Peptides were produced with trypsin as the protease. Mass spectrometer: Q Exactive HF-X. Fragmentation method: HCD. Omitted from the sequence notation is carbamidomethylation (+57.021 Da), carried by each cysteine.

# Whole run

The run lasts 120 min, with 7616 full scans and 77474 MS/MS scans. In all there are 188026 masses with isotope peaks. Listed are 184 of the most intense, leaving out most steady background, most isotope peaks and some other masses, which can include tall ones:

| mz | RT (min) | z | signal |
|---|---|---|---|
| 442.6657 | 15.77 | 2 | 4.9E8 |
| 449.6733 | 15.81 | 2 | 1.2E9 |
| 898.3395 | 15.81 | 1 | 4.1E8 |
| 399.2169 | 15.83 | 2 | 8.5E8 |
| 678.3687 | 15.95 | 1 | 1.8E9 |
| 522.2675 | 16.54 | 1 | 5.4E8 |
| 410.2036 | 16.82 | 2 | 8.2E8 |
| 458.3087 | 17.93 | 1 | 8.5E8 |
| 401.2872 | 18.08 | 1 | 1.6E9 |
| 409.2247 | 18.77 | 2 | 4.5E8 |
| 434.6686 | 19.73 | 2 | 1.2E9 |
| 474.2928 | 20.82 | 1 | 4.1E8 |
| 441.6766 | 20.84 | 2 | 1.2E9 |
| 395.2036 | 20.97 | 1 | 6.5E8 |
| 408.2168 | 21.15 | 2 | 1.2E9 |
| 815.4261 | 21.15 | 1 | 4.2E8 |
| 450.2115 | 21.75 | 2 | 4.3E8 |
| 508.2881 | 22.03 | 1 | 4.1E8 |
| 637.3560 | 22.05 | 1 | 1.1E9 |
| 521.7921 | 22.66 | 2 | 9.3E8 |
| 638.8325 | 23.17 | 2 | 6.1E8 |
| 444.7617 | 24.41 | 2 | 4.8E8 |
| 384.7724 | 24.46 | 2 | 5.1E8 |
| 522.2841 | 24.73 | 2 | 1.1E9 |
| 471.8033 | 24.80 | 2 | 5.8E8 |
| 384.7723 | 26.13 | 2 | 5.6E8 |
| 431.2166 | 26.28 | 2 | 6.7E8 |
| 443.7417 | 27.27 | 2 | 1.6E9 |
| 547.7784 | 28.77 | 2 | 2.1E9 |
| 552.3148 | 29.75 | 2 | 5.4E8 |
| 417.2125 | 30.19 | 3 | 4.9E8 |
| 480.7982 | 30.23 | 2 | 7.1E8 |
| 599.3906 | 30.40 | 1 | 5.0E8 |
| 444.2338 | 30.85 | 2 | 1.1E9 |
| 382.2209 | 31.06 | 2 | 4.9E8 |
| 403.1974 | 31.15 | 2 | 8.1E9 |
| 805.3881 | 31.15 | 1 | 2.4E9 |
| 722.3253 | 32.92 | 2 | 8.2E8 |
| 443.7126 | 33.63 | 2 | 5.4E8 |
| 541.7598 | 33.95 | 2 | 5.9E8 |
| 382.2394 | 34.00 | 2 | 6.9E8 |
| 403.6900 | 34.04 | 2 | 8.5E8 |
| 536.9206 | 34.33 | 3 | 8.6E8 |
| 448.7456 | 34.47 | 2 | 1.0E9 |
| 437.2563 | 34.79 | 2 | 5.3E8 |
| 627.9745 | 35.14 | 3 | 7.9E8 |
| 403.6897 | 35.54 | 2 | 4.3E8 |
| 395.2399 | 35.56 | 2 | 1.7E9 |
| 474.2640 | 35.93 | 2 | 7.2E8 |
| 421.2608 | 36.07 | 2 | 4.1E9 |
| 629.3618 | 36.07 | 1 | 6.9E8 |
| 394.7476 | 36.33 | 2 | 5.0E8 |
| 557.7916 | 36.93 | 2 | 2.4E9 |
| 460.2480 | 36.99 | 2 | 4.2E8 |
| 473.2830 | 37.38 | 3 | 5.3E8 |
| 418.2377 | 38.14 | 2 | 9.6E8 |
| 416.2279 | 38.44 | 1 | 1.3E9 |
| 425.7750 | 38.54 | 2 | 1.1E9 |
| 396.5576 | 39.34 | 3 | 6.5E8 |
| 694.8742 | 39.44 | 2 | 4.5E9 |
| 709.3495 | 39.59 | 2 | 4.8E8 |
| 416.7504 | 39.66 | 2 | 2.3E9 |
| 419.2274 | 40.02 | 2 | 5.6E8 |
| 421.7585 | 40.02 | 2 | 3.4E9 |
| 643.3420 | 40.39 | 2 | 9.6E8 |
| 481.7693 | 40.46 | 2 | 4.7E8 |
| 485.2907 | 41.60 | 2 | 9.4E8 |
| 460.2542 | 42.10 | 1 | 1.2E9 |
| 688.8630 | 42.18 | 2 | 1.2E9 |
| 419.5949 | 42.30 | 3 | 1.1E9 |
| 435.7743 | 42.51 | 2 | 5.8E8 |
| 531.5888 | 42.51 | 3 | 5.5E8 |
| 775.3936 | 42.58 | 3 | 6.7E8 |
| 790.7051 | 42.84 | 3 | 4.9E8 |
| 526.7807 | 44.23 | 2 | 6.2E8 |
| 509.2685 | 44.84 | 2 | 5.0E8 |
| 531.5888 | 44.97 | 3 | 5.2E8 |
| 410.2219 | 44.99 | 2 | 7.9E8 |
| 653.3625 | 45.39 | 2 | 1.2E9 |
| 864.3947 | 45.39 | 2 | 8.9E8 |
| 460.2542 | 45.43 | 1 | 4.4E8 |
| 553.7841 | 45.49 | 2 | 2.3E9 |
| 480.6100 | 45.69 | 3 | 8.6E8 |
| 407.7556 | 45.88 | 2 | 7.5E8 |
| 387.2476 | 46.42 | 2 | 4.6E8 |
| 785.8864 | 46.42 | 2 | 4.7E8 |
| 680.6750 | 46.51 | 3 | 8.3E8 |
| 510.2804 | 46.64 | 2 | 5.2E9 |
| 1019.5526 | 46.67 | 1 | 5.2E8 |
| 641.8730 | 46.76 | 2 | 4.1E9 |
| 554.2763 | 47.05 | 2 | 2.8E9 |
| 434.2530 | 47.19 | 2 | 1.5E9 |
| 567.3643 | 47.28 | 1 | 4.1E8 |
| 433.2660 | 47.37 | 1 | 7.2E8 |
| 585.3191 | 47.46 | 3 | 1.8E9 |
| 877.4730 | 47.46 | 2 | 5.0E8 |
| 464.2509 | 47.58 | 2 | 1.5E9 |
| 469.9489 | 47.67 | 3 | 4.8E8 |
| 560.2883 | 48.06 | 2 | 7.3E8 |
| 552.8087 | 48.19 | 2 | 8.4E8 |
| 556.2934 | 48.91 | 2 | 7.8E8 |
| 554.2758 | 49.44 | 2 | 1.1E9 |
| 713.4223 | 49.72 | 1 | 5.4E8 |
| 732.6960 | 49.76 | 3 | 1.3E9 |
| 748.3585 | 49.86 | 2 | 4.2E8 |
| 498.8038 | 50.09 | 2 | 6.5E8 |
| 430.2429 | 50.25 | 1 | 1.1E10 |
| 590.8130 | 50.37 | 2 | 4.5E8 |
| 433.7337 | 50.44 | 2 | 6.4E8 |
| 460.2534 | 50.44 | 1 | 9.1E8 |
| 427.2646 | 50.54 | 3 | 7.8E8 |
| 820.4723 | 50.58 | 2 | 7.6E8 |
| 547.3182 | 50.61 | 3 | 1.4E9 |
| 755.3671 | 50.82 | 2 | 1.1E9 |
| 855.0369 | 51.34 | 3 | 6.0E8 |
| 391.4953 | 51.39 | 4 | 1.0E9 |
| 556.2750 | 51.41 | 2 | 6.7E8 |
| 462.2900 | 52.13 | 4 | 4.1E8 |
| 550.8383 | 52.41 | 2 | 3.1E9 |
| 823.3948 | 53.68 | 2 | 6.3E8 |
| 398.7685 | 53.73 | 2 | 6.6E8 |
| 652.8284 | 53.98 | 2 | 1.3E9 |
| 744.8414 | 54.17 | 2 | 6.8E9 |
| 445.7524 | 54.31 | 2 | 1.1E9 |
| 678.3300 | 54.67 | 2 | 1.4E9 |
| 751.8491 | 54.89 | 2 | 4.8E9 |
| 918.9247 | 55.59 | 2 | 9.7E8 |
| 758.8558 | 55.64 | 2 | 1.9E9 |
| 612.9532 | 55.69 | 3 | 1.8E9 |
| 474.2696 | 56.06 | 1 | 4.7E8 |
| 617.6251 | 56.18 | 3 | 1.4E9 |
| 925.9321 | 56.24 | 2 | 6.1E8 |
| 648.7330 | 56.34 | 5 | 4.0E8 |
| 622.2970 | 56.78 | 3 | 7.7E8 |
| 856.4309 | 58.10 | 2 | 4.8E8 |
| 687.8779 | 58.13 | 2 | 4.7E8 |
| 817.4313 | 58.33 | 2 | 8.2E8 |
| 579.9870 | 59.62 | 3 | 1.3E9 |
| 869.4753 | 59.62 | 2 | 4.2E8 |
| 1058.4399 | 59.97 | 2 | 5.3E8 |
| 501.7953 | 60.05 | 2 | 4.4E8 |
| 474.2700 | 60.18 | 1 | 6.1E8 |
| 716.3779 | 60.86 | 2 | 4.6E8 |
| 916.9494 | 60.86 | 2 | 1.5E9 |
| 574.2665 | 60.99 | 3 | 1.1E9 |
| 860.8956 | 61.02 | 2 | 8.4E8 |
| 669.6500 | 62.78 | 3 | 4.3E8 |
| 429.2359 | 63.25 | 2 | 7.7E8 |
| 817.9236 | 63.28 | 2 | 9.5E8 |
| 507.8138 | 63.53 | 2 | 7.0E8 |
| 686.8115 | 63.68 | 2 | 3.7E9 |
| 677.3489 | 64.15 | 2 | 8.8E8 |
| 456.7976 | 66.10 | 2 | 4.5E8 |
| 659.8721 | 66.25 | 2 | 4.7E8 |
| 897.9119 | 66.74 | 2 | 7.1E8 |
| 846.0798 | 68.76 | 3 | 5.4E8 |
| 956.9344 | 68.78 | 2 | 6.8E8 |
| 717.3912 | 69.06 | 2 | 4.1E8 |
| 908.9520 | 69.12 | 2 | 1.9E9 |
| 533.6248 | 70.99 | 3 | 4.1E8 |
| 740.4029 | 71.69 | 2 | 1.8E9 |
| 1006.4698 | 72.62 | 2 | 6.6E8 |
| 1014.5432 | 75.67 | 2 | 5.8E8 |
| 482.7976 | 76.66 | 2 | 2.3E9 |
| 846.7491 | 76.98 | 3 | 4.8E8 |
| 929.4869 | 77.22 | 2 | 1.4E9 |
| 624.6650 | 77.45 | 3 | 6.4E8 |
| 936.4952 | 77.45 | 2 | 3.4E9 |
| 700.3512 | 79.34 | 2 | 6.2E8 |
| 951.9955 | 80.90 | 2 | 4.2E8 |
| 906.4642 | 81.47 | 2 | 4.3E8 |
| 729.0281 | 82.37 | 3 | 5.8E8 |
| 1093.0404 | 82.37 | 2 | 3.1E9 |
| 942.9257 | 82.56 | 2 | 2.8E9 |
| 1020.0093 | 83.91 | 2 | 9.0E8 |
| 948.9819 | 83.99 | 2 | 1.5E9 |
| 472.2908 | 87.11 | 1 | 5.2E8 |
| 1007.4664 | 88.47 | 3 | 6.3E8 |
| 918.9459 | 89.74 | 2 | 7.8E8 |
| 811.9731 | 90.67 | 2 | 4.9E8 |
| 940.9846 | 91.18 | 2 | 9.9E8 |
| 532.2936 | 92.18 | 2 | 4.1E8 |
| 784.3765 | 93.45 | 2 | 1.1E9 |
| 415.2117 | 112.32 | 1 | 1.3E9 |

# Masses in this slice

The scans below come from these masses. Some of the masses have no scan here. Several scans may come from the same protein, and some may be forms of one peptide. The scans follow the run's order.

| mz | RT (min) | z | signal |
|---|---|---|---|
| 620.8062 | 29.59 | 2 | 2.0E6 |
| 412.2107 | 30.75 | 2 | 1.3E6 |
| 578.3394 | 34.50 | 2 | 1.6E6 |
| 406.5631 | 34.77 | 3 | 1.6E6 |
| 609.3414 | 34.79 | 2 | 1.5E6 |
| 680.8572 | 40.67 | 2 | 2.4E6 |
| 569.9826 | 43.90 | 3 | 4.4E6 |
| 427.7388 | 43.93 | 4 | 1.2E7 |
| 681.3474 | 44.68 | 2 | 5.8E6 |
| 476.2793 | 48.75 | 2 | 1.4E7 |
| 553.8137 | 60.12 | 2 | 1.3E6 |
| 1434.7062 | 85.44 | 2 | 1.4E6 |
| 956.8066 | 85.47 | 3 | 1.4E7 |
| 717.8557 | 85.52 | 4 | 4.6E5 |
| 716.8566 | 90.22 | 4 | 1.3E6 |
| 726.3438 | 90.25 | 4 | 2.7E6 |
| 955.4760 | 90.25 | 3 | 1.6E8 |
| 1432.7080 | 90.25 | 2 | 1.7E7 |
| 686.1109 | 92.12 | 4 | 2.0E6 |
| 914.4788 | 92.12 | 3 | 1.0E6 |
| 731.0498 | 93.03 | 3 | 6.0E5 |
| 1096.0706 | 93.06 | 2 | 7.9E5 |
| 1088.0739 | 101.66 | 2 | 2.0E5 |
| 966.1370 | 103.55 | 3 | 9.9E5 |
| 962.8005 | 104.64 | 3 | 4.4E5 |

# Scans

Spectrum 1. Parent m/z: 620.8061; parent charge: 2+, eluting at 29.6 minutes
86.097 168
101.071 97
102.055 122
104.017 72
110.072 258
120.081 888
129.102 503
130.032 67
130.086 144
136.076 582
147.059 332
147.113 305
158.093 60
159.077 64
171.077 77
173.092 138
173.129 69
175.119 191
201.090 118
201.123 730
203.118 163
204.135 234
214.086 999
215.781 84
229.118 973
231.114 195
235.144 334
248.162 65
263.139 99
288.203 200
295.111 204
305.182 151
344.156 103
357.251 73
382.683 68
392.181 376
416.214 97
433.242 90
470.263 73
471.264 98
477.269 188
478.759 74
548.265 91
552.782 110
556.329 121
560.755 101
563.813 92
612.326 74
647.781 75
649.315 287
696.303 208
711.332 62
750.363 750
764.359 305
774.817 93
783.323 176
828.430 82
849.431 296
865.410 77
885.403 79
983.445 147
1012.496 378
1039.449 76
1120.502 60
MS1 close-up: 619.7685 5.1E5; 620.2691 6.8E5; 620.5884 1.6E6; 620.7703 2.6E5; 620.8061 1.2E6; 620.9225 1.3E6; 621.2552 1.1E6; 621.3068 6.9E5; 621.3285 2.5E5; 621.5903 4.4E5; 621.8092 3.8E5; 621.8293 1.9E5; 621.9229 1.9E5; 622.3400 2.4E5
Ranking: {"VEYVTGDTQTK": 0.99}
Annotated peaks: 101.071 [immonium Q], 102.055 [immonium E], 129.102 [y1-H2O], 130.086 [y1-NH3], 136.076 [immonium Y], 147.113 [y1], 159.077 [internal TG], 201.123 [a2], 229.118 [b2], 235.144 [internal YV-CO], 248.162 [y2], 263.139 [internal YV], 392.181 [b3], 416.214 [y8-H2O++], 477.269 [y4], 649.315 [b6], 750.363 [y7], 849.431 [y8], 1012.496 [y9]

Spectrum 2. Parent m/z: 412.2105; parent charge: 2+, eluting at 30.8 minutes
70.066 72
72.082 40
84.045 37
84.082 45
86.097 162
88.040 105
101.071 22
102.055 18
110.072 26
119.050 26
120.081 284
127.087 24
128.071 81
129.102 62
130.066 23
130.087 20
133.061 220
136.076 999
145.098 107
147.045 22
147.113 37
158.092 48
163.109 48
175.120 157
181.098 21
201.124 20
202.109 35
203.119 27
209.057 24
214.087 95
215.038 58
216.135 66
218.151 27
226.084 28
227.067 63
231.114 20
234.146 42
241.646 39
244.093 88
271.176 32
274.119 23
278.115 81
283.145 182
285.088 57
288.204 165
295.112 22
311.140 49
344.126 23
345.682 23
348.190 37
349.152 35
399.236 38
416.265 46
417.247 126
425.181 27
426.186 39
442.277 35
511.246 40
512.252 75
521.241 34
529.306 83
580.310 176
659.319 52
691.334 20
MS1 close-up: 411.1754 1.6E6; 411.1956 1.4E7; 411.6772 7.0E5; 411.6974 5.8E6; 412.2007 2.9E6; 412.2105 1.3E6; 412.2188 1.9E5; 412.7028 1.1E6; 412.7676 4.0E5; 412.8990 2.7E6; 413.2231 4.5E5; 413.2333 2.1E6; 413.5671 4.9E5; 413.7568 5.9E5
Ranking: not identified

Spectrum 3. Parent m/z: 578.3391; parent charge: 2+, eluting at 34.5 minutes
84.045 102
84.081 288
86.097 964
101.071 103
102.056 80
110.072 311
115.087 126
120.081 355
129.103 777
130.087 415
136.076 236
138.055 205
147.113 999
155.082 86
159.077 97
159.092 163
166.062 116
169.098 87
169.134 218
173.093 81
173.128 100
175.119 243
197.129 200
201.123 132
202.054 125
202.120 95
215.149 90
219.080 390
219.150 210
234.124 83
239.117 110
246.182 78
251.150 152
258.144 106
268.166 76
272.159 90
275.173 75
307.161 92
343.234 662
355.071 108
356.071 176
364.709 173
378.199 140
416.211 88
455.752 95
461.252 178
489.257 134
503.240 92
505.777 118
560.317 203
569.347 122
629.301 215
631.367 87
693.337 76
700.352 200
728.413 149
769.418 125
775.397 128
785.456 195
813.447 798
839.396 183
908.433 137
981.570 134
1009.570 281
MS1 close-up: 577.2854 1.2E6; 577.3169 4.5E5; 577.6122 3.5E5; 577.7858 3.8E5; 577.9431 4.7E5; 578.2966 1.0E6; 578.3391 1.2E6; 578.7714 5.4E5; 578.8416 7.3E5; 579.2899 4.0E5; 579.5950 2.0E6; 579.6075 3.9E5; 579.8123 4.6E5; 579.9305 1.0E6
Ranking: {"EAIRETIPVK": 0.60, "none of these": 0.40}
Annotated peaks: 84.045 [immonium E-H2O], 84.081 [immonium K-NH3], 86.097 [immonium L/I], 102.056 [a1], 129.103 [y1-H2O], 130.087 [y1-NH3], 147.113 [y1], 173.093 [a2], 246.182 [y2], 343.234 [y3], 455.752 [b8++], 785.456 [a7], 813.447 [b7], 981.570 [a9], 1009.570 [b9]

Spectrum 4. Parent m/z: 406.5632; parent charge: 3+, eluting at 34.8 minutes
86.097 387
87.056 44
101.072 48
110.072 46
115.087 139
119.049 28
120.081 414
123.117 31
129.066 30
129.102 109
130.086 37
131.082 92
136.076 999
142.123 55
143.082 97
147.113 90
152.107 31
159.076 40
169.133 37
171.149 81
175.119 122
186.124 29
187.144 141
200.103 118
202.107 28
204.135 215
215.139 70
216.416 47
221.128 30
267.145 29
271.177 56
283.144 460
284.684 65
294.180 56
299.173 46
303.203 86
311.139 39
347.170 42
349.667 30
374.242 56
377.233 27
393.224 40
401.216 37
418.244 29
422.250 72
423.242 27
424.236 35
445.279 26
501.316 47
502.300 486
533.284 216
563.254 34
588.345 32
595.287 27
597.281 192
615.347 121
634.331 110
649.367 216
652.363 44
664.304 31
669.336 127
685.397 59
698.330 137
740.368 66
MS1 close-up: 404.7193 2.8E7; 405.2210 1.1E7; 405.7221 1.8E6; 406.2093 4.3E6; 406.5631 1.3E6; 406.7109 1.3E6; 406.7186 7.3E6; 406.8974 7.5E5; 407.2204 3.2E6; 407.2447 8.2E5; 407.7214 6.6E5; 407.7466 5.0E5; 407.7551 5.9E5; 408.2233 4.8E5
Ranking: {"RTFQPSNLVR": 0.90}
Annotated peaks: 86.097 [immonium L/I], 87.056 [immonium N], 101.072 [immonium Q], 120.081 [immonium F], 175.119 [y1], 267.145 [b4++], 377.233 [a3], 501.316 [y4], 533.284 [b4], 588.345 [y5], 685.397 [y6]
Likely also present: YFGAAVGK (2+, m/z 406.72): 147.113 [y1], 204.135 [y2], 303.203 [y3], 311.139 [b2], 374.242 [y4], 445.279 [y5], 502.300 [y6], 649.367 [y7]

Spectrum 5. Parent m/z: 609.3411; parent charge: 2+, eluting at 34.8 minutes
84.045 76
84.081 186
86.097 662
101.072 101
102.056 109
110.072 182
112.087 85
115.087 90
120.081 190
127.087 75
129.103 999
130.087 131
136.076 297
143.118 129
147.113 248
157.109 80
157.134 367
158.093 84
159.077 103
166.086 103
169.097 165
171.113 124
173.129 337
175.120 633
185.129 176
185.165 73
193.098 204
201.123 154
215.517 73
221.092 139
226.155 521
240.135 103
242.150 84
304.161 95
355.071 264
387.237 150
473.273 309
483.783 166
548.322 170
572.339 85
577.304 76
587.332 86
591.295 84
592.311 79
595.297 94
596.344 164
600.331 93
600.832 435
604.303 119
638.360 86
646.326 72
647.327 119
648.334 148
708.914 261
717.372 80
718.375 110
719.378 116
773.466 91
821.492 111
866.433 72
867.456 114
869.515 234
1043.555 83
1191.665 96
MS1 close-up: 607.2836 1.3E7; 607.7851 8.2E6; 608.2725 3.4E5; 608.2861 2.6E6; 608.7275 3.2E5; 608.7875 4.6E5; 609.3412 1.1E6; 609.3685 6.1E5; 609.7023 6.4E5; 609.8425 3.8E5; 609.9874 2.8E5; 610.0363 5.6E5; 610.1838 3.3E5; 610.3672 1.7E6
Ranking: {"RTFQPSNLVR": 0.60, "none of these": 0.40}
Annotated peaks: 84.045 [immonium Q-NH3], 86.097 [immonium L/I], 101.072 [immonium Q], 112.087 [immonium R-NH3], 120.081 [immonium F], 157.109 [y1-H2O], 158.093 [y1-NH3], 175.120 [y1], 600.331 [p-H2O++], 600.832 [p-NH3++], 717.372 [b6], 1043.555 [b9]

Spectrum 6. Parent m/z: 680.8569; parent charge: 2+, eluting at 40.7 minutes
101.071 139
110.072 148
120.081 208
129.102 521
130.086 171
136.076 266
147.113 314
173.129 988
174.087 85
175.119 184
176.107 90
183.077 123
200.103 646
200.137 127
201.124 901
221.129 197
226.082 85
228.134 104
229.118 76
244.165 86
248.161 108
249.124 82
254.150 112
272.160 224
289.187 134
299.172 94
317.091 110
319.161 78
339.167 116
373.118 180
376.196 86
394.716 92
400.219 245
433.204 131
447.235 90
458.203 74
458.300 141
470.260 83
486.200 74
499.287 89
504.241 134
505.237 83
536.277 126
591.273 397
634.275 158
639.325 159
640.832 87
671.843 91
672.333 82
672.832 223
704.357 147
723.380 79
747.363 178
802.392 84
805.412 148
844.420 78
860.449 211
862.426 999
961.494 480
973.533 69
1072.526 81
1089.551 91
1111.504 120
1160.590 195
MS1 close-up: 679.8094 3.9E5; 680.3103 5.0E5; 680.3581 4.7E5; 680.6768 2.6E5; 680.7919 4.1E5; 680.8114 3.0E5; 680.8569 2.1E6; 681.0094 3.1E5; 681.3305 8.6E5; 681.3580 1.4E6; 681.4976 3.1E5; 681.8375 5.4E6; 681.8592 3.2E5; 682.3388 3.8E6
Ranking: {"SIAQVGTISANGDK": 0.99}
Annotated peaks: 101.071 [immonium Q], 129.102 [y1-H2O], 130.086 [y1-NH3], 147.113 [y1], 173.129 [a2], 200.103 [internal AQ], 201.124 [b2], 228.134 [internal QV], 244.165 [a3], 254.150 [b3-H2O], 272.160 [b3], 299.172 [internal AQV], 319.161 [y3], 400.219 [b4], 433.204 [y4], 499.287 [b5], 504.241 [y5], 536.277 [y11-H2O++], 591.273 [y6], 704.357 [y7], 805.412 [y8], 844.420 [y9-H2O], 862.426 [y9], 961.494 [y10], 1072.526 [y11-NH3], 1089.551 [y11], 1160.590 [y12]
Likely also present: QNM[Oxidation]ILIEENSR (2+, m/z 681.84): 175.119 [y1], 376.196 [y3], 505.237 [y4], 634.275 [y5], 747.363 [y6], 860.449 [y7], 973.533 [y8]

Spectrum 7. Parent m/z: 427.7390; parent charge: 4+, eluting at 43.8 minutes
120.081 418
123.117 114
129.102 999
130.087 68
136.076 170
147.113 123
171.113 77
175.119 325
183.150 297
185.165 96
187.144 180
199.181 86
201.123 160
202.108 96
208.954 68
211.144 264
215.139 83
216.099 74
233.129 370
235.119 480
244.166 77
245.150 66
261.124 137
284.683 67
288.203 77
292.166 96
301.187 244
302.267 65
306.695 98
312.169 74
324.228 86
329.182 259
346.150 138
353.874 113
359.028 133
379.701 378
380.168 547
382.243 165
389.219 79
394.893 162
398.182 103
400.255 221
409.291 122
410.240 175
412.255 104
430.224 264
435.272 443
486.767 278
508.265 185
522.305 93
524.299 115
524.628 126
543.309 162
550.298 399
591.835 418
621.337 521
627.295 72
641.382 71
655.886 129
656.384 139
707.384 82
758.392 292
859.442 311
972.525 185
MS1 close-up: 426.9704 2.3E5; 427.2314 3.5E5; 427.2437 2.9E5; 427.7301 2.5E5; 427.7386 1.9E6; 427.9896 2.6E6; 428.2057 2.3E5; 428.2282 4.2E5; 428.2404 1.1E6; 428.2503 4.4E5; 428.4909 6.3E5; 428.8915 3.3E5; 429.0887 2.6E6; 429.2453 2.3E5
Ranking: {"HPYKPILTHADFLR": 0.99}
Annotated peaks: 120.081 [immonium F], 136.076 [immonium Y], 175.119 [y1], 183.150 [internal PI-CO], 187.144 [internal LT-CO], 211.144 [internal PI], 215.139 [internal LT], 233.129 [internal PY-CO], 235.119 [b2], 261.124 [internal PY], 288.203 [y2], 292.166 [internal YK], 312.169 [b5++], 324.228 [internal PIL], 379.701 [y6++], 380.168 [b3-H2O], 389.219 [internal PYK], 394.893 [y10+++], 398.182 [b3], 430.224 [y7++], 435.272 [y3], 486.767 [y8++], 508.265 [b4-H2O], 524.299 [y13+++], 524.628 [y13+++ isotope], 543.309 [y9++], 550.298 [y4], 591.835 [y10++], 621.337 [y5], 655.886 [y11++], 656.384 [y11++ isotope], 758.392 [y6], 859.442 [y7], 972.525 [y8]

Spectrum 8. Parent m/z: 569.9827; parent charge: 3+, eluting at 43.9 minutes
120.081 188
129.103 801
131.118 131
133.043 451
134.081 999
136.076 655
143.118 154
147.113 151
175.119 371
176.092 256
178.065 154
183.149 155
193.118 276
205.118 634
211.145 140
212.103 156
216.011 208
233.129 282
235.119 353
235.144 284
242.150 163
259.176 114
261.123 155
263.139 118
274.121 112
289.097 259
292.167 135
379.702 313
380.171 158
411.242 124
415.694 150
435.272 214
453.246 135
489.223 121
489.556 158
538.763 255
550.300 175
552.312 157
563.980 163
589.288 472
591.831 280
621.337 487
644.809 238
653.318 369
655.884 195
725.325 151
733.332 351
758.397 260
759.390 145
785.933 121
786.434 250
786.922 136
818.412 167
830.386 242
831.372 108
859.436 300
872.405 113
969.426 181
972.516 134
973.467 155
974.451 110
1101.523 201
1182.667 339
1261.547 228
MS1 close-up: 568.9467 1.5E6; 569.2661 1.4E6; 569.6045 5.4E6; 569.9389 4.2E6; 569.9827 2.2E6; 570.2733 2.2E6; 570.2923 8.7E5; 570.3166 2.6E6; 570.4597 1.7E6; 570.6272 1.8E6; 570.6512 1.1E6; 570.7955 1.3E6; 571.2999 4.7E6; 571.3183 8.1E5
The same neutral mass as scan 7, at another charge and at about the same time. Recurring here: scan 7's y4, y5, y6, y6++, y7, y8, y10++ and y11++.
Ranking: {"HPYKPILTHADFLR": 0.99}
Annotated peaks: 120.081 [immonium F], 136.076 [immonium Y], 175.119 [y1], 235.119 [b2], 379.702 [y6++], 380.171 [b3-H2O], 435.272 [y3], 550.300 [y4], 563.980 [p-H2O+++], 591.831 [y10++], 621.337 [y5], 655.884 [y11++], 758.397 [y6], 785.933 [y13++], 859.436 [y7], 972.516 [y8], 1182.667 [y10]

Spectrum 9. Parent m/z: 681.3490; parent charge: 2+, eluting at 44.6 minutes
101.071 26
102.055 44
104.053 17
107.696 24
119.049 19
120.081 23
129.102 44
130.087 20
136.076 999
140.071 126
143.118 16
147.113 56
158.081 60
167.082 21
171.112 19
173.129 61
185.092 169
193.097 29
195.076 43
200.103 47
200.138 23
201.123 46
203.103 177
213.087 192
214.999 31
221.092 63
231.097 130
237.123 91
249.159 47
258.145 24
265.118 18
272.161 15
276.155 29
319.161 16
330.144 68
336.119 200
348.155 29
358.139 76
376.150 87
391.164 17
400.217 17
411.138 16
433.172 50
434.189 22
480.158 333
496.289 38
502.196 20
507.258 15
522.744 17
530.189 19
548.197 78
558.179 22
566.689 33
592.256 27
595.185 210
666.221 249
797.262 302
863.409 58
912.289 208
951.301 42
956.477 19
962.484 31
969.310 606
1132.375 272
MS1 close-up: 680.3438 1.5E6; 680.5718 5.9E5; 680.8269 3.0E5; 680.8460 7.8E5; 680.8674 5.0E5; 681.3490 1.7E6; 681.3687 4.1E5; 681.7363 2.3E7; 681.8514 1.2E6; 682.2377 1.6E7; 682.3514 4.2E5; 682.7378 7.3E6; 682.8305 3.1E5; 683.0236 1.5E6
Compared with scan 6, the neutral mass is about 0.98 Da heavier. Shared peaks include scan 6's b2, b3, b4, y1 and y3. Shifted by that mass: scan 6's y4 to 434.189, y6 to 592.256, y9 to 863.409, y10 to 962.484.
Ranking: {"SIAQVGTISAN[Deamidated]GDK": 0.90}
Annotated peaks: 101.071 [immonium Q], 129.102 [y1-H2O], 130.087 [y1-NH3], 147.113 [y1], 173.129 [a2], 201.123 [b2], 272.161 [b3], 319.161 [y3], 400.217 [b4], 434.189 [y4], 592.256 [y6], 863.409 [y9], 962.484 [y10]

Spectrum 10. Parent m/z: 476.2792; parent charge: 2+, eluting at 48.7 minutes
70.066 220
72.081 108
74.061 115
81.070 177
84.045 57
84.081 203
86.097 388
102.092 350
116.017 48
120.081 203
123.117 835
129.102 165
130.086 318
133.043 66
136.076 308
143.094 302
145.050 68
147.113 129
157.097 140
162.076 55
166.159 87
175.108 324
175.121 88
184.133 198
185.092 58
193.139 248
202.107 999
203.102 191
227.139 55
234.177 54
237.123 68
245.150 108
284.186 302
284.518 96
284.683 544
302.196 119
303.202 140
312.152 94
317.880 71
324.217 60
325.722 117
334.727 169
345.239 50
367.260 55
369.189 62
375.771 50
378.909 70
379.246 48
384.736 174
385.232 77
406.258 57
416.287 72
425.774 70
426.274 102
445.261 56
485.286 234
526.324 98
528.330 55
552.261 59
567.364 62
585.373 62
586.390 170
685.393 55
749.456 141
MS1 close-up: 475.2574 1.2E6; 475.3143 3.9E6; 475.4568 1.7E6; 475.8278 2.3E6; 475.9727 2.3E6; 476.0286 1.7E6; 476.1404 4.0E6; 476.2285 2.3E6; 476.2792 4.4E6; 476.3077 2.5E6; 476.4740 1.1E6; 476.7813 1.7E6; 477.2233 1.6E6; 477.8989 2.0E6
Ranking: {"TTLFDKVK": 0.80, "none of these": 0.20}
Annotated peaks: 72.081 [immonium V], 74.061 [a1], 84.081 [immonium K-NH3], 86.097 [immonium L/I], 120.081 [immonium F], 129.102 [y1-H2O], 130.086 [y1-NH3], 147.113 [y1], 175.108 [a2], 185.092 [b2-H2O], 203.102 [b2], 749.456 [y6]

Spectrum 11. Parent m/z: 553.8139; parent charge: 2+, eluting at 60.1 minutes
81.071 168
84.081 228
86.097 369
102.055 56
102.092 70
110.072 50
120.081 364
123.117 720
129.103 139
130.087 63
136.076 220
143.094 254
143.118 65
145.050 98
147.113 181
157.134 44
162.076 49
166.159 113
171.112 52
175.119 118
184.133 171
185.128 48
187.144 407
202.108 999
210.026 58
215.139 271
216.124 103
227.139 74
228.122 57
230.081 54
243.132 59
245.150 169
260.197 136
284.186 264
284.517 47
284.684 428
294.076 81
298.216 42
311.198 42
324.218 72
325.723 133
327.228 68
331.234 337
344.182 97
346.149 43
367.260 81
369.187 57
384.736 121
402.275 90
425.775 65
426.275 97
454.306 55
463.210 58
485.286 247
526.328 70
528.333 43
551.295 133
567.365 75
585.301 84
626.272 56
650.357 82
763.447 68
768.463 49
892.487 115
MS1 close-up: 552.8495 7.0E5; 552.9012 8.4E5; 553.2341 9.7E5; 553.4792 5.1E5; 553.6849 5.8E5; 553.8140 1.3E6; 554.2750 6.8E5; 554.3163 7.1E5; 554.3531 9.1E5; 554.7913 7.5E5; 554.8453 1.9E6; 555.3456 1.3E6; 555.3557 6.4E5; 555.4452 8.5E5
Ranking: {"TLEIVGVGYR": 0.99}
Annotated peaks: 86.097 [immonium L/I], 102.055 [immonium E], 136.076 [immonium Y], 175.119 [y1], 187.144 [a2], 215.139 [b2], 344.182 [b3], 551.295 [y5], 650.357 [y6], 763.447 [y7], 892.487 [y8]

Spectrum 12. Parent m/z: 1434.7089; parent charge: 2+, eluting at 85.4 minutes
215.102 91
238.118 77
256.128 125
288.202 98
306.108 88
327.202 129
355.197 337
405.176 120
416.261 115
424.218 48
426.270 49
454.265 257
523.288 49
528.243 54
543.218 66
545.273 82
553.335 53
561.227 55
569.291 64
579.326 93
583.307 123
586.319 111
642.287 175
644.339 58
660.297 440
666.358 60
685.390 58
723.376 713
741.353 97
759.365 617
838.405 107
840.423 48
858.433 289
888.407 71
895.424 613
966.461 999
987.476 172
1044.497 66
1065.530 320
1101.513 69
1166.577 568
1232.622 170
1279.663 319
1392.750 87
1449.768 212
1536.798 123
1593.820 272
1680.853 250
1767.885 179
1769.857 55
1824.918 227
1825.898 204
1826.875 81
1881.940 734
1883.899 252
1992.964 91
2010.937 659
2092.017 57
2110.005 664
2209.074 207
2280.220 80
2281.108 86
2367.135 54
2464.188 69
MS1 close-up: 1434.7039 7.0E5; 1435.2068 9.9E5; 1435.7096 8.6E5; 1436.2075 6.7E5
Ranking: {"VDW[Trp->Kynurenin]PSAVVEGGSSGSGLLTVAGDGSYQLR": 0.90}
Annotated peaks: 215.102 [b2], 238.118 [internal PSA-H2O], 256.128 [internal PSA], 288.202 [y2], 306.108 [internal DW[Trp->Kynurenin]], 355.197 [internal PSAV], 405.176 [b3], 416.261 [y3], 454.265 [internal PSAVV], 579.326 [y4], 583.307 [internal PSAVVE], 642.287 [b6-H2O], 660.297 [b6], 666.358 [y5], 723.376 [y6], 741.353 [b7-H2O], 759.365 [b7], 838.405 [y7], 840.423 [b8-H2O], 858.433 [b8], 895.424 [y8], 966.461 [y9], 987.476 [b9], 1044.497 [b10], 1065.530 [y10], 1101.513 [b11], 1166.577 [y11], 1232.622 [y26++], 1279.663 [y12], 1392.750 [y13], 1449.768 [y14], 1536.798 [y15], 1593.820 [y16], 1680.853 [y17], 1767.885 [y18], 1824.918 [y19], 1881.940 [y20], 1992.964 [y21-H2O], 2092.017 [y22-H2O]

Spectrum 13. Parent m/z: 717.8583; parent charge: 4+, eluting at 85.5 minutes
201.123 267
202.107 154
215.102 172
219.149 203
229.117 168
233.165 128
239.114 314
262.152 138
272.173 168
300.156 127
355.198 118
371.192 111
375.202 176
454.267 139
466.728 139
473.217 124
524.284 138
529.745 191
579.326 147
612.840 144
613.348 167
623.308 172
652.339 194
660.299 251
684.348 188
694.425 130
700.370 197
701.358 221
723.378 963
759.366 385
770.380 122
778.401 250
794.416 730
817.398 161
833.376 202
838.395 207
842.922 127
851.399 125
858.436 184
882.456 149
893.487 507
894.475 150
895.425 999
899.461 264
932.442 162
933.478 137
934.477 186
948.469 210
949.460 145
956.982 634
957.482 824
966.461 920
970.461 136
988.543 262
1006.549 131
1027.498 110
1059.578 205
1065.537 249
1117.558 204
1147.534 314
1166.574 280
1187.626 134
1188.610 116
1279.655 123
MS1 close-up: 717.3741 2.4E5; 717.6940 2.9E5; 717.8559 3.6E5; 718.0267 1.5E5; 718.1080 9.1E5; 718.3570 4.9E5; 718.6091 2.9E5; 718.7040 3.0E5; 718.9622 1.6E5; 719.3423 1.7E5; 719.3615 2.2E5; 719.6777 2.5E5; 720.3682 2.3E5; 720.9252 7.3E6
Ranking: {"VDW[Trp->Kynurenin]PSAVVEGGSSGSGLLTVAGDGSYQLR": 0.35, "none of these": 0.65}
Annotated peaks: 215.102 [b2], 355.198 [internal PSAV], 454.267 [internal PSAVV], 579.326 [y4], 660.299 [b6], 723.378 [y6], 759.366 [b7], 838.395 [y7], 858.436 [b8], 895.425 [y8], 966.461 [y9], 1065.537 [y10], 1166.574 [y11], 1279.655 [y12]

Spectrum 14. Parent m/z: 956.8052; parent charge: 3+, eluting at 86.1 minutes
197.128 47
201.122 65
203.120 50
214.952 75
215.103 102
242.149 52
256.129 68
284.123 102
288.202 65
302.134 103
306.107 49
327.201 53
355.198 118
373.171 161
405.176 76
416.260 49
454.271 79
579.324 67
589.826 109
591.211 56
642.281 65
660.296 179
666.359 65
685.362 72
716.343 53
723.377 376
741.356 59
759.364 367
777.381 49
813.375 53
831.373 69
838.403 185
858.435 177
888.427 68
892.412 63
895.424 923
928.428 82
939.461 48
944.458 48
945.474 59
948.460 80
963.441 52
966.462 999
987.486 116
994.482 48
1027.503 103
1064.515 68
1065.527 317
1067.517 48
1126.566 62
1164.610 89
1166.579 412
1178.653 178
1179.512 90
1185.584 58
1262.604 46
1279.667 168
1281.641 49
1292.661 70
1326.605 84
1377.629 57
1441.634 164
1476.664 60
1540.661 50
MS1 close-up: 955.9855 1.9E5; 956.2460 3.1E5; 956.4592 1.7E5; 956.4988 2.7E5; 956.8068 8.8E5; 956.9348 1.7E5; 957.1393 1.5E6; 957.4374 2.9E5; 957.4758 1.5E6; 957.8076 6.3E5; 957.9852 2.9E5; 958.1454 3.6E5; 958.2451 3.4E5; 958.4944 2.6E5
The same neutral mass as scan 12, at another charge. The peaks in common include scan 12's y5, y6, y7, y8, y9, y10, y11 and y12.
Ranking: {"VDW[Trp->Kynurenin]PSAVVEGGSSGSGLLTVAGDGSYQLR": 0.90}
Annotated peaks: 201.122 [internal TV], 215.103 [b2], 242.149 [internal QL], 256.129 [internal PSA], 288.202 [y2], 306.107 [internal DW[Trp->Kynurenin]], 355.198 [internal PSAV], 405.176 [b3], 416.260 [y3], 579.324 [y4], 642.281 [b6-H2O], 660.296 [b6], 666.359 [y5], 723.377 [y6], 741.356 [b7-H2O], 759.364 [b7], 838.403 [y7], 858.435 [b8], 895.424 [y8], 948.460 [y9-H2O], 966.462 [y9], 987.486 [b9], 1065.527 [y10], 1166.579 [y11], 1279.667 [y12], 1476.664 [b16]

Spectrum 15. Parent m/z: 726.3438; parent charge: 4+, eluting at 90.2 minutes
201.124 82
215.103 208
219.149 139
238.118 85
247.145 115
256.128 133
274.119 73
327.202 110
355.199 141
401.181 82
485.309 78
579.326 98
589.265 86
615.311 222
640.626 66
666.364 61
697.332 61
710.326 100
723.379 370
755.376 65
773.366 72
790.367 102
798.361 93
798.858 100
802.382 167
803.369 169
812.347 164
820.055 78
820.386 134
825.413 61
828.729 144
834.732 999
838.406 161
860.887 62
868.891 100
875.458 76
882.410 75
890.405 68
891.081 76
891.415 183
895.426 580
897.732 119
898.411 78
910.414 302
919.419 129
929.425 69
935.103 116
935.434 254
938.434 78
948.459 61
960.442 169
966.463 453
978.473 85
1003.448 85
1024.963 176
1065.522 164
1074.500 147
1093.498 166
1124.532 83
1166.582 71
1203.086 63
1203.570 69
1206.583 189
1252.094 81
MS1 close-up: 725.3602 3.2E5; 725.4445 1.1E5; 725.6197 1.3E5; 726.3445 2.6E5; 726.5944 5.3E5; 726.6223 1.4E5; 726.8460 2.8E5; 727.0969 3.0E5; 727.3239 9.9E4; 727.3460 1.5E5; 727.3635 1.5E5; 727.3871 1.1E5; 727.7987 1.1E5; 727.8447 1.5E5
Ranking: {"VDWPSAVVEGGSSGSGLLTVAGDGSYQLR and a calcium ion in place of two protons (+37.947 Da), position not fixed by the fragments": 0.40, "none of these": 0.60}
Annotated peaks: 215.103 [b2], 238.118 [internal PSA-H2O], 256.128 [internal PSA], 355.199 [internal PSAV], 401.181 [b3], 579.326 [y4], 666.364 [y5], 723.379 [y6], 755.376 [b7], 820.386 [y7-H2O], 838.406 [y7], 895.426 [y8], 948.459 [y9-H2O], 966.463 [y9], 1024.963 [y21++], 1065.522 [y10], 1074.500 [y22++], 1166.582 [y11]

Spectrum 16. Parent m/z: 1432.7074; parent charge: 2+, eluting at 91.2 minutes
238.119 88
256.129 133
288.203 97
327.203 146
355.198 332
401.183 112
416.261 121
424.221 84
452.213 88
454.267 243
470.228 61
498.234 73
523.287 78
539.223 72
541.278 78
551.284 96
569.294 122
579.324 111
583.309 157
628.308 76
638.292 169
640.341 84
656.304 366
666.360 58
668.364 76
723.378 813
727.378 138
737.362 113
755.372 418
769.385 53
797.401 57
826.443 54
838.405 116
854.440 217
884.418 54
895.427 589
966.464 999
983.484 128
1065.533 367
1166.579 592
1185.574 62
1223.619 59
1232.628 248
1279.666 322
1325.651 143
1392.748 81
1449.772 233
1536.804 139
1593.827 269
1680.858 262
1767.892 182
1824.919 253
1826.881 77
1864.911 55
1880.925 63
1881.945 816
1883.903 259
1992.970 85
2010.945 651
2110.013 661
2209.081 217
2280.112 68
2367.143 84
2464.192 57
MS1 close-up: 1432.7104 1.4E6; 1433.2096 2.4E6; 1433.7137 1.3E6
Compared with scan 14, the neutral mass is about 3.99 Da lighter. Shared peaks include scan 14's y5, y6, y7, y8, y9, y10, y11 and y12. Moved by the same mass: that scan's b3 to 401.183, b6 to 656.304, b7 to 755.372, b8 to 854.440, b9 to 983.484.
Ranking: {"VDWPSAVVEGGSSGSGLLTVAGDGSYQLR": 0.99}
Annotated peaks: 238.119 [internal PSA-H2O], 256.129 [internal PSA], 288.203 [y2], 355.198 [internal PSAV], 401.183 [b3], 416.261 [y3], 454.267 [internal PSAVV], 498.234 [b4], 579.324 [y4], 583.309 [internal PSAVVE], 628.308 [a6], 638.292 [b6-H2O], 656.304 [b6], 666.360 [y5], 723.378 [y6], 727.378 [a7], 737.362 [b7-H2O], 755.372 [b7], 826.443 [a8], 838.405 [y7], 854.440 [b8], 895.427 [y8], 966.464 [y9], 983.484 [b9], 1065.533 [y10], 1166.579 [y11], 1223.619 [y26-H2O++], 1232.628 [y26++], 1279.666 [y12], 1325.651 [y27++], 1392.748 [y13], 1449.772 [y14], 1536.804 [y15], 1593.827 [y16], 1680.858 [y17], 1767.892 [y18], 1824.919 [y19], 1864.911 [y20-NH3], 1880.925 [b20-H2O], 1881.945 [y20], 1992.970 [y21-H2O]

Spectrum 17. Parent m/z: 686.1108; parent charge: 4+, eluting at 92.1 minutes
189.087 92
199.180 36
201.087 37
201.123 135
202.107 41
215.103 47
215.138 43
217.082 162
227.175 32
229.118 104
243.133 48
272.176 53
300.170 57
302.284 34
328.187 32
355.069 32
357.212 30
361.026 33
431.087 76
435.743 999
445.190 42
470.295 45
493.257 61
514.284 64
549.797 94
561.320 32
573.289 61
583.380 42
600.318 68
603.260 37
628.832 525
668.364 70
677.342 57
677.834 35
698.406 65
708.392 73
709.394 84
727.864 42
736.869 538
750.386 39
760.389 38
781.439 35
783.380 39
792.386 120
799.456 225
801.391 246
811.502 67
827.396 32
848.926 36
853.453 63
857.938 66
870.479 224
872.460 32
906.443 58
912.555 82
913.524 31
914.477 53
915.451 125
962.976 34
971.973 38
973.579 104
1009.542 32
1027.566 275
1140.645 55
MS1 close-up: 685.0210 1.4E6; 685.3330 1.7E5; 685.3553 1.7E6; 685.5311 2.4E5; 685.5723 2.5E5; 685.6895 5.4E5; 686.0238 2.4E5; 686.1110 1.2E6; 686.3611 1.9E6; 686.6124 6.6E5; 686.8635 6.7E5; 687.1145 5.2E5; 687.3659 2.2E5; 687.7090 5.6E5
Ranking: {"TDLDKLIIDLETDGTLDPEEAIRR": 0.99}
Annotated peaks: 189.087 [a2], 199.180 [internal LI-CO], 201.087 [internal EA], 201.123 [internal DL-CO], 215.138 [internal TL], 217.082 [b2], 227.175 [internal LI], 229.118 [internal DL], 243.133 [internal LE], 357.212 [internal LDK], 435.743 [y7++], 445.190 [b4], 470.295 [internal LDKL], 493.257 [y8++], 514.284 [b9++], 549.797 [y9++], 573.289 [b5], 600.318 [y10++], 628.832 [y11++], 668.364 [b6-H2O], 677.342 [y12-H2O++], 677.834 [y12-NH3++], 727.864 [y13-H2O++], 736.869 [y13++], 781.439 [b7-H2O], 792.386 [y14-H2O++], 799.456 [b7], 801.391 [y14++], 848.926 [y15-H2O++], 853.453 [y7-NH3], 857.938 [y15++], 870.479 [y7], 906.443 [y16-H2O++], 914.477 [p+++], 915.451 [y16++], 962.976 [y17-H2O++], 1009.542 [b9-H2O], 1027.566 [b9], 1140.645 [b10]

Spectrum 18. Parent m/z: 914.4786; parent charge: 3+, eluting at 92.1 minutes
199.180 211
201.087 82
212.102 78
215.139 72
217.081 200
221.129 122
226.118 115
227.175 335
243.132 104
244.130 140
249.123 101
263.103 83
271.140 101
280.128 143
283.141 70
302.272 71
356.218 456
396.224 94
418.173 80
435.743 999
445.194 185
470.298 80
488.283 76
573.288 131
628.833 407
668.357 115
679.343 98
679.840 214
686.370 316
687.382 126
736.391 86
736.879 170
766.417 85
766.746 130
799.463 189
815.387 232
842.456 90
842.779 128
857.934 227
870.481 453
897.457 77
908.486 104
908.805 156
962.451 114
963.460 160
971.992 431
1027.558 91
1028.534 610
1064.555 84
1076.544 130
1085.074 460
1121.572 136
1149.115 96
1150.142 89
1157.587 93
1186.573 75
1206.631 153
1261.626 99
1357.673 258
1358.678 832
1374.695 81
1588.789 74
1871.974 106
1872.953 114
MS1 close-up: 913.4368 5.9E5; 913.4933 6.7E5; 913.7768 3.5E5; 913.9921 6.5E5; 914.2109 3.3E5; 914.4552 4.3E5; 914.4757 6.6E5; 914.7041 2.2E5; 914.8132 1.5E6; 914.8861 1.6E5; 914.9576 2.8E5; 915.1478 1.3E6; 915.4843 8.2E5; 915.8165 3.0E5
The same neutral mass as scan 17, at another charge and at about the same time. Shared peaks include scan 17's b5, b7, b9, y7, y7++, y11++, y13++ and y15++.
Ranking: {"TDLDKLIIDLETDGTLDPEEAIRR": 0.90}
Annotated peaks: 201.087 [internal EA], 215.139 [internal TL], 217.081 [b2], 243.132 [internal LE], 244.130 [internal DK], 435.743 [y7++], 445.194 [b4], 470.298 [internal LDKL], 573.288 [b5], 628.833 [y11++], 668.357 [b6-H2O], 686.370 [b6], 736.879 [y13++], 799.463 [b7], 842.456 [y22+++], 857.934 [y15++], 870.481 [y7], 908.486 [p-H2O+++], 908.805 [p-NH3+++], 971.992 [y17++], 1027.558 [b9], 1028.534 [y18++], 1085.074 [y19++], 1149.115 [y20++], 1206.631 [y21++], 1871.974 [b17]
Likely also present: ILELPGGALFPDDLAER (2+, m/z 913.49): 227.175 [b2], 356.218 [b3], 488.283 [y4], 815.387 [y7], 962.451 [y8], 1357.673 [y13]

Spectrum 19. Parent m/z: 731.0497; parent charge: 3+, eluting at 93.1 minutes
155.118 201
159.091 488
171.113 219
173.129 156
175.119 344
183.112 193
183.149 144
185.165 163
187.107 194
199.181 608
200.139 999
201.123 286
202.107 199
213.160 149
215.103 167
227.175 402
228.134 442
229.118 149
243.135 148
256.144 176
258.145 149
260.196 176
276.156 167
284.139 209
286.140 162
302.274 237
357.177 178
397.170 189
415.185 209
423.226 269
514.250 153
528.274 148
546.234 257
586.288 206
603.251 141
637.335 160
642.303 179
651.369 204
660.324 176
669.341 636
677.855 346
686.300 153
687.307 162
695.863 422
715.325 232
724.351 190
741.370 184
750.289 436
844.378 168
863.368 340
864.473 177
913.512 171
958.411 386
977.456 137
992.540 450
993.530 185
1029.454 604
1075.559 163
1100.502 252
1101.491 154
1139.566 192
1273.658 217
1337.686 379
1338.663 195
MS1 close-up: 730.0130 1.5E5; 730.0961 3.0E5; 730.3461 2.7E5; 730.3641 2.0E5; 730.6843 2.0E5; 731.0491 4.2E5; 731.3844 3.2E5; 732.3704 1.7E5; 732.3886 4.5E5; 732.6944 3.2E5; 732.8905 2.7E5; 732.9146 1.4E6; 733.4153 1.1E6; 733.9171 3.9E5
Ranking: {"NIDGLDILPTM[Oxidation]GANVYDILK": 0.90}
Annotated peaks: 200.139 [a2], 228.134 [b2], 260.196 [y2], 286.140 [internal IDG], 651.369 [y5], 669.341 [y12++], 724.351 [b7-NH3], 741.370 [b7], 864.473 [y7], 992.540 [y9], 1139.566 [y10], 1337.686 [y12]
Likely also present: LLPWFDGM[Oxidation]LAANEEYFEK (3+, m/z 730.35): 227.175 [b2], 276.156 [y2], 423.226 [y3], 586.288 [y4], 715.325 [y5], 958.411 [y7], 1029.454 [y8]

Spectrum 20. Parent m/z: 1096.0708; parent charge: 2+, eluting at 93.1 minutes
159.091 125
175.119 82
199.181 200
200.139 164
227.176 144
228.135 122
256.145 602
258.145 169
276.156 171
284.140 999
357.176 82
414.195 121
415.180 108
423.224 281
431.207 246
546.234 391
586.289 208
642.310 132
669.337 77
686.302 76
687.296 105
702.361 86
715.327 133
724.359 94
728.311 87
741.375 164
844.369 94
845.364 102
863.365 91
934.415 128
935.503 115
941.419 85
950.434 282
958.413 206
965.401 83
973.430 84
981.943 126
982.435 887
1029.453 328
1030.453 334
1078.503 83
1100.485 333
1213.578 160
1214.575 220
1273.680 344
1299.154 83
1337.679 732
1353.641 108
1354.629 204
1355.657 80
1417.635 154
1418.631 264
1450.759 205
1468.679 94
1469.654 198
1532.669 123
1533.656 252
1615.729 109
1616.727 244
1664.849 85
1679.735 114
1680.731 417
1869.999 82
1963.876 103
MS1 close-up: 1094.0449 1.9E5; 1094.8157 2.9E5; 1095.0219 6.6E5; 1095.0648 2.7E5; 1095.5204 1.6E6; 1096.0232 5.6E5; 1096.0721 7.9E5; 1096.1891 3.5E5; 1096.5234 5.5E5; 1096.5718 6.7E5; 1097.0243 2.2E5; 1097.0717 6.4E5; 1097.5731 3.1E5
The same neutral mass as scan 19, at another charge and at about the same time. Shared peaks include that scan's b2, b7, y12 and y12++.
Ranking: {"NIDGLDILPTM[Oxidation]GANVYDILK": 0.60, "none of these": 0.40}
Annotated peaks: 200.139 [a2], 228.135 [b2], 669.337 [y12++], 724.359 [b7-NH3], 741.375 [b7], 935.503 [y8], 1273.680 [y12-CH4SO], 1337.679 [y12], 1450.759 [y13]
Likely also present: LLPWFDGM[Oxidation]LAANEEYFEK (2+, m/z 1095.02): 227.176 [b2], 276.156 [y2], 423.224 [y3], 586.289 [y4], 715.327 [y5], 844.369 [y6], 958.413 [y7], 1029.453 [y8], 1100.485 [y9], 1213.578 [y10], 1417.635 [y12]

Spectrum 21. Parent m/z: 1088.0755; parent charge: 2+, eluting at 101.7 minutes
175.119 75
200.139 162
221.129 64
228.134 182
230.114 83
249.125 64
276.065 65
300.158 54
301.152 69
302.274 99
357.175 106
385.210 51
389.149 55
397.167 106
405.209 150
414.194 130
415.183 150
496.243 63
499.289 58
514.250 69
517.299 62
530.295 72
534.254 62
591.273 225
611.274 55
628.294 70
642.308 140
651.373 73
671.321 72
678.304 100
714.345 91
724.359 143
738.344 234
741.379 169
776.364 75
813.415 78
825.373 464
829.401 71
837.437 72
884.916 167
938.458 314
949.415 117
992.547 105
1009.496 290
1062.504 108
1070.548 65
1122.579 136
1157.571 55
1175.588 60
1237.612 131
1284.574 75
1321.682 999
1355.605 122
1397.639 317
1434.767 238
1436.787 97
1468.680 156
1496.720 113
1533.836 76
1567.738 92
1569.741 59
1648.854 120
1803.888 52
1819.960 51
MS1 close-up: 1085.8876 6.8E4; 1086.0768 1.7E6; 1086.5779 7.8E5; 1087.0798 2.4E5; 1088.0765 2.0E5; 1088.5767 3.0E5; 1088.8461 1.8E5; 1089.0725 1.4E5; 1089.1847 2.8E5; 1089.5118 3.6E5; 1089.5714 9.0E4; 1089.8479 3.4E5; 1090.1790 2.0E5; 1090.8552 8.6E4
Against scan 19, this peptide measures about 15.99 Da lighter. Recurring here: scan 19's b2, b7, y5 and y9. Moved by the same mass: scan 19's y12 to 1321.682.
Ranking: {"NIDGLDILPTMGANVYDILK": 0.90}
Annotated peaks: 200.139 [a2], 228.134 [b2], 496.243 [b5-NH3], 628.294 [b6], 651.373 [y5], 724.359 [b7-NH3], 741.379 [b7], 837.437 [b8-NH3], 992.547 [y9], 1321.682 [y12], 1434.767 [y13]
Likely also present: FTYDEPM[Oxidation]RVEALTQAVCDLALSFGEGGGSK (3+, m/z 1088.84): 249.125 [b2], 405.209 [y5], 534.254 [y6], 591.273 [y7], 738.344 [y8], 825.373 [y9], 938.458 [y10], 1009.496 [y11], 1122.579 [y12], 1237.612 [y13], 1397.639 [y14], 1468.680 [b12], 1567.738 [y16]

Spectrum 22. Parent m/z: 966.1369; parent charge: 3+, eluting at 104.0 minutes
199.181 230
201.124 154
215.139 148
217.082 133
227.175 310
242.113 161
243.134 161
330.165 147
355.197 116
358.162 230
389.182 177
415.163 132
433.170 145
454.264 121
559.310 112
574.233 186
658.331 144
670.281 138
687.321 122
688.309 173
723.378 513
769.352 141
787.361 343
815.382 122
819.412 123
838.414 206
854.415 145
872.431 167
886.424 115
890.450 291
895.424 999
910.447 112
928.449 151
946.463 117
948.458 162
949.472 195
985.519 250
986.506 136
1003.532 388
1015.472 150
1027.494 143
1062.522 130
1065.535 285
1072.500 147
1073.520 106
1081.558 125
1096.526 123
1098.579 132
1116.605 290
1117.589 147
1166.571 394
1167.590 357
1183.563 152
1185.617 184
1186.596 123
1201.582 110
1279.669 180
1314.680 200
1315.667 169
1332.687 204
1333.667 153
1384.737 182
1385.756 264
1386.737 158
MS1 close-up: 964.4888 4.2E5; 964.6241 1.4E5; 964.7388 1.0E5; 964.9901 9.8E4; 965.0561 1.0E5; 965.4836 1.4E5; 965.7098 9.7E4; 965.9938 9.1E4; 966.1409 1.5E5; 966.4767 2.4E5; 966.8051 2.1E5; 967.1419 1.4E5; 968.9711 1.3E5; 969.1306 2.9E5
Ranking: {"VDW[Dioxidation]PSAVVEGGSSGSGLLTVAGDGSYQLR": 0.40, "none of these": 0.60}
Annotated peaks: 355.197 [internal PSAV], 415.163 [b3-H2O], 433.170 [b3], 454.264 [internal PSAVV], 670.281 [b6-H2O], 723.378 [y6], 769.352 [b7-H2O], 787.361 [b7], 838.414 [y7], 886.424 [b8], 895.424 [y8], 948.458 [y9-H2O], 1015.472 [b9], 1065.535 [y10], 1072.500 [b10], 1096.526 [y23-NH3++], 1166.571 [y11], 1279.669 [y12]

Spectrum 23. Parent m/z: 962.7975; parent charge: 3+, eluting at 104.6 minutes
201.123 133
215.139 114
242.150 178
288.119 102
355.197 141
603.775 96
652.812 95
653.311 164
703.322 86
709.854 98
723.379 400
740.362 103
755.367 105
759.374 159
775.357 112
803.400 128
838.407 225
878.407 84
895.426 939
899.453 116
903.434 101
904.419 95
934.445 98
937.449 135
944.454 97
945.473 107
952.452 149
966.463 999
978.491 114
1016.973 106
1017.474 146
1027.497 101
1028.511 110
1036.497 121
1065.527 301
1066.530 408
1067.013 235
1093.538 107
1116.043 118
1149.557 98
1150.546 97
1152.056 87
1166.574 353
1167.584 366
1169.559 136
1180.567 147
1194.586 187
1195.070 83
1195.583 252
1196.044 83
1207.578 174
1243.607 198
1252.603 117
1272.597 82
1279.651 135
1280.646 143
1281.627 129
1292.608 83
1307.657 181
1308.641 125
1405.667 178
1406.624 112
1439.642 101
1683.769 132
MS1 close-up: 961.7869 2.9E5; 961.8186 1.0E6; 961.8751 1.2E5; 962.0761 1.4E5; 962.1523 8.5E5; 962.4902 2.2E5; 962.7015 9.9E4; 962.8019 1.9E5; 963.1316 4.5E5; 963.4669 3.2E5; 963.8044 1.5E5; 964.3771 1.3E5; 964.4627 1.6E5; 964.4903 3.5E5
Ranking: {"VDWPSAVVEGGSSGSGLLTVAGDGSYQLR with a sodium ion in place of a proton (+21.982 Da) (unlocalised)": 0.40, "none of these": 0.60}
Annotated peaks: 201.123 [internal TV], 215.139 [internal LT], 242.150 [internal QL], 355.197 [internal PSAV], 723.379 [y6], 755.367 [b7], 838.407 [y7], 878.407 [y8-NH3], 895.426 [y8], 966.463 [y9], 1016.973 [y21++], 1017.474 [y21++ isotope], 1065.527 [y10], 1066.530 [y22++], 1116.043 [y23++], 1149.557 [y11-NH3], 1166.574 [y11], 1167.584 [y11 isotope], 1195.070 [y25++], 1243.607 [y26++], 1279.651 [y12], 1280.646 [y12 isotope]

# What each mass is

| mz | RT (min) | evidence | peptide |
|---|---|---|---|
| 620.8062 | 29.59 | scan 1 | VEYVTGDTQTK |
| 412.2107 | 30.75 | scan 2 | no label |
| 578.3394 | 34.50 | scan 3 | EAIRETIPVK (uncertain) |
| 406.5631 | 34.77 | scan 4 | RTFQPSNLVR |
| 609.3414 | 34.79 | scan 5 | RTFQPSNLVR (uncertain) |
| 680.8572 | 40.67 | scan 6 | SIAQVGTISANGDK |
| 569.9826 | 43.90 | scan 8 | HPYKPILTHADFLR |
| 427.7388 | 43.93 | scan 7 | HPYKPILTHADFLR |
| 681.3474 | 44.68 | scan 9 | SIAQVGTISAN[Deamidated]GDK |
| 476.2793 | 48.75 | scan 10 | TTLFDKVK (uncertain) |
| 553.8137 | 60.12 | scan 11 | TLEIVGVGYR |
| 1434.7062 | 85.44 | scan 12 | VDW[Trp->Kynurenin]PSAVVEGGSSGSGLLTVAGDGSYQLR |
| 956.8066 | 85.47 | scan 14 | VDW[Trp->Kynurenin]PSAVVEGGSSGSGLLTVAGDGSYQLR |
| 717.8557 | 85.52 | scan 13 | VDW[Trp->Kynurenin]PSAVVEGGSSGSGLLTVAGDGSYQLR (only a guess) |
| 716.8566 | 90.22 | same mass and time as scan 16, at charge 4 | VDWPSAVVEGGSSGSGLLTVAGDGSYQLR |
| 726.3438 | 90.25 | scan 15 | VDWPSAVVEGGSSGSGLLTVAGDGSYQLR + a calcium ion in place of two protons (+37.947 Da) (site open) (only a guess) |
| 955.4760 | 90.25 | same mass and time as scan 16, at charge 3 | VDWPSAVVEGGSSGSGLLTVAGDGSYQLR |
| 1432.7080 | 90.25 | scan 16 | VDWPSAVVEGGSSGSGLLTVAGDGSYQLR |
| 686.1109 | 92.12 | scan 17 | TDLDKLIIDLETDGTLDPEEAIRR |
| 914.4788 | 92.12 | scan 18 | TDLDKLIIDLETDGTLDPEEAIRR |
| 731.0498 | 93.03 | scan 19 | NIDGLDILPTM[Oxidation]GANVYDILK |
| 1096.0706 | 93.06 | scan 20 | NIDGLDILPTM[Oxidation]GANVYDILK (uncertain) |
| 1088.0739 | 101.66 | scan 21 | NIDGLDILPTMGANVYDILK |
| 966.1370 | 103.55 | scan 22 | VDW[Dioxidation]PSAVVEGGSSGSGLLTVAGDGSYQLR (only a guess) |
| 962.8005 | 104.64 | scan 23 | VDWPSAVVEGGSSGSGLLTVAGDGSYQLR plus a sodium ion in place of a proton (+21.982 Da), site not determined (only a guess) |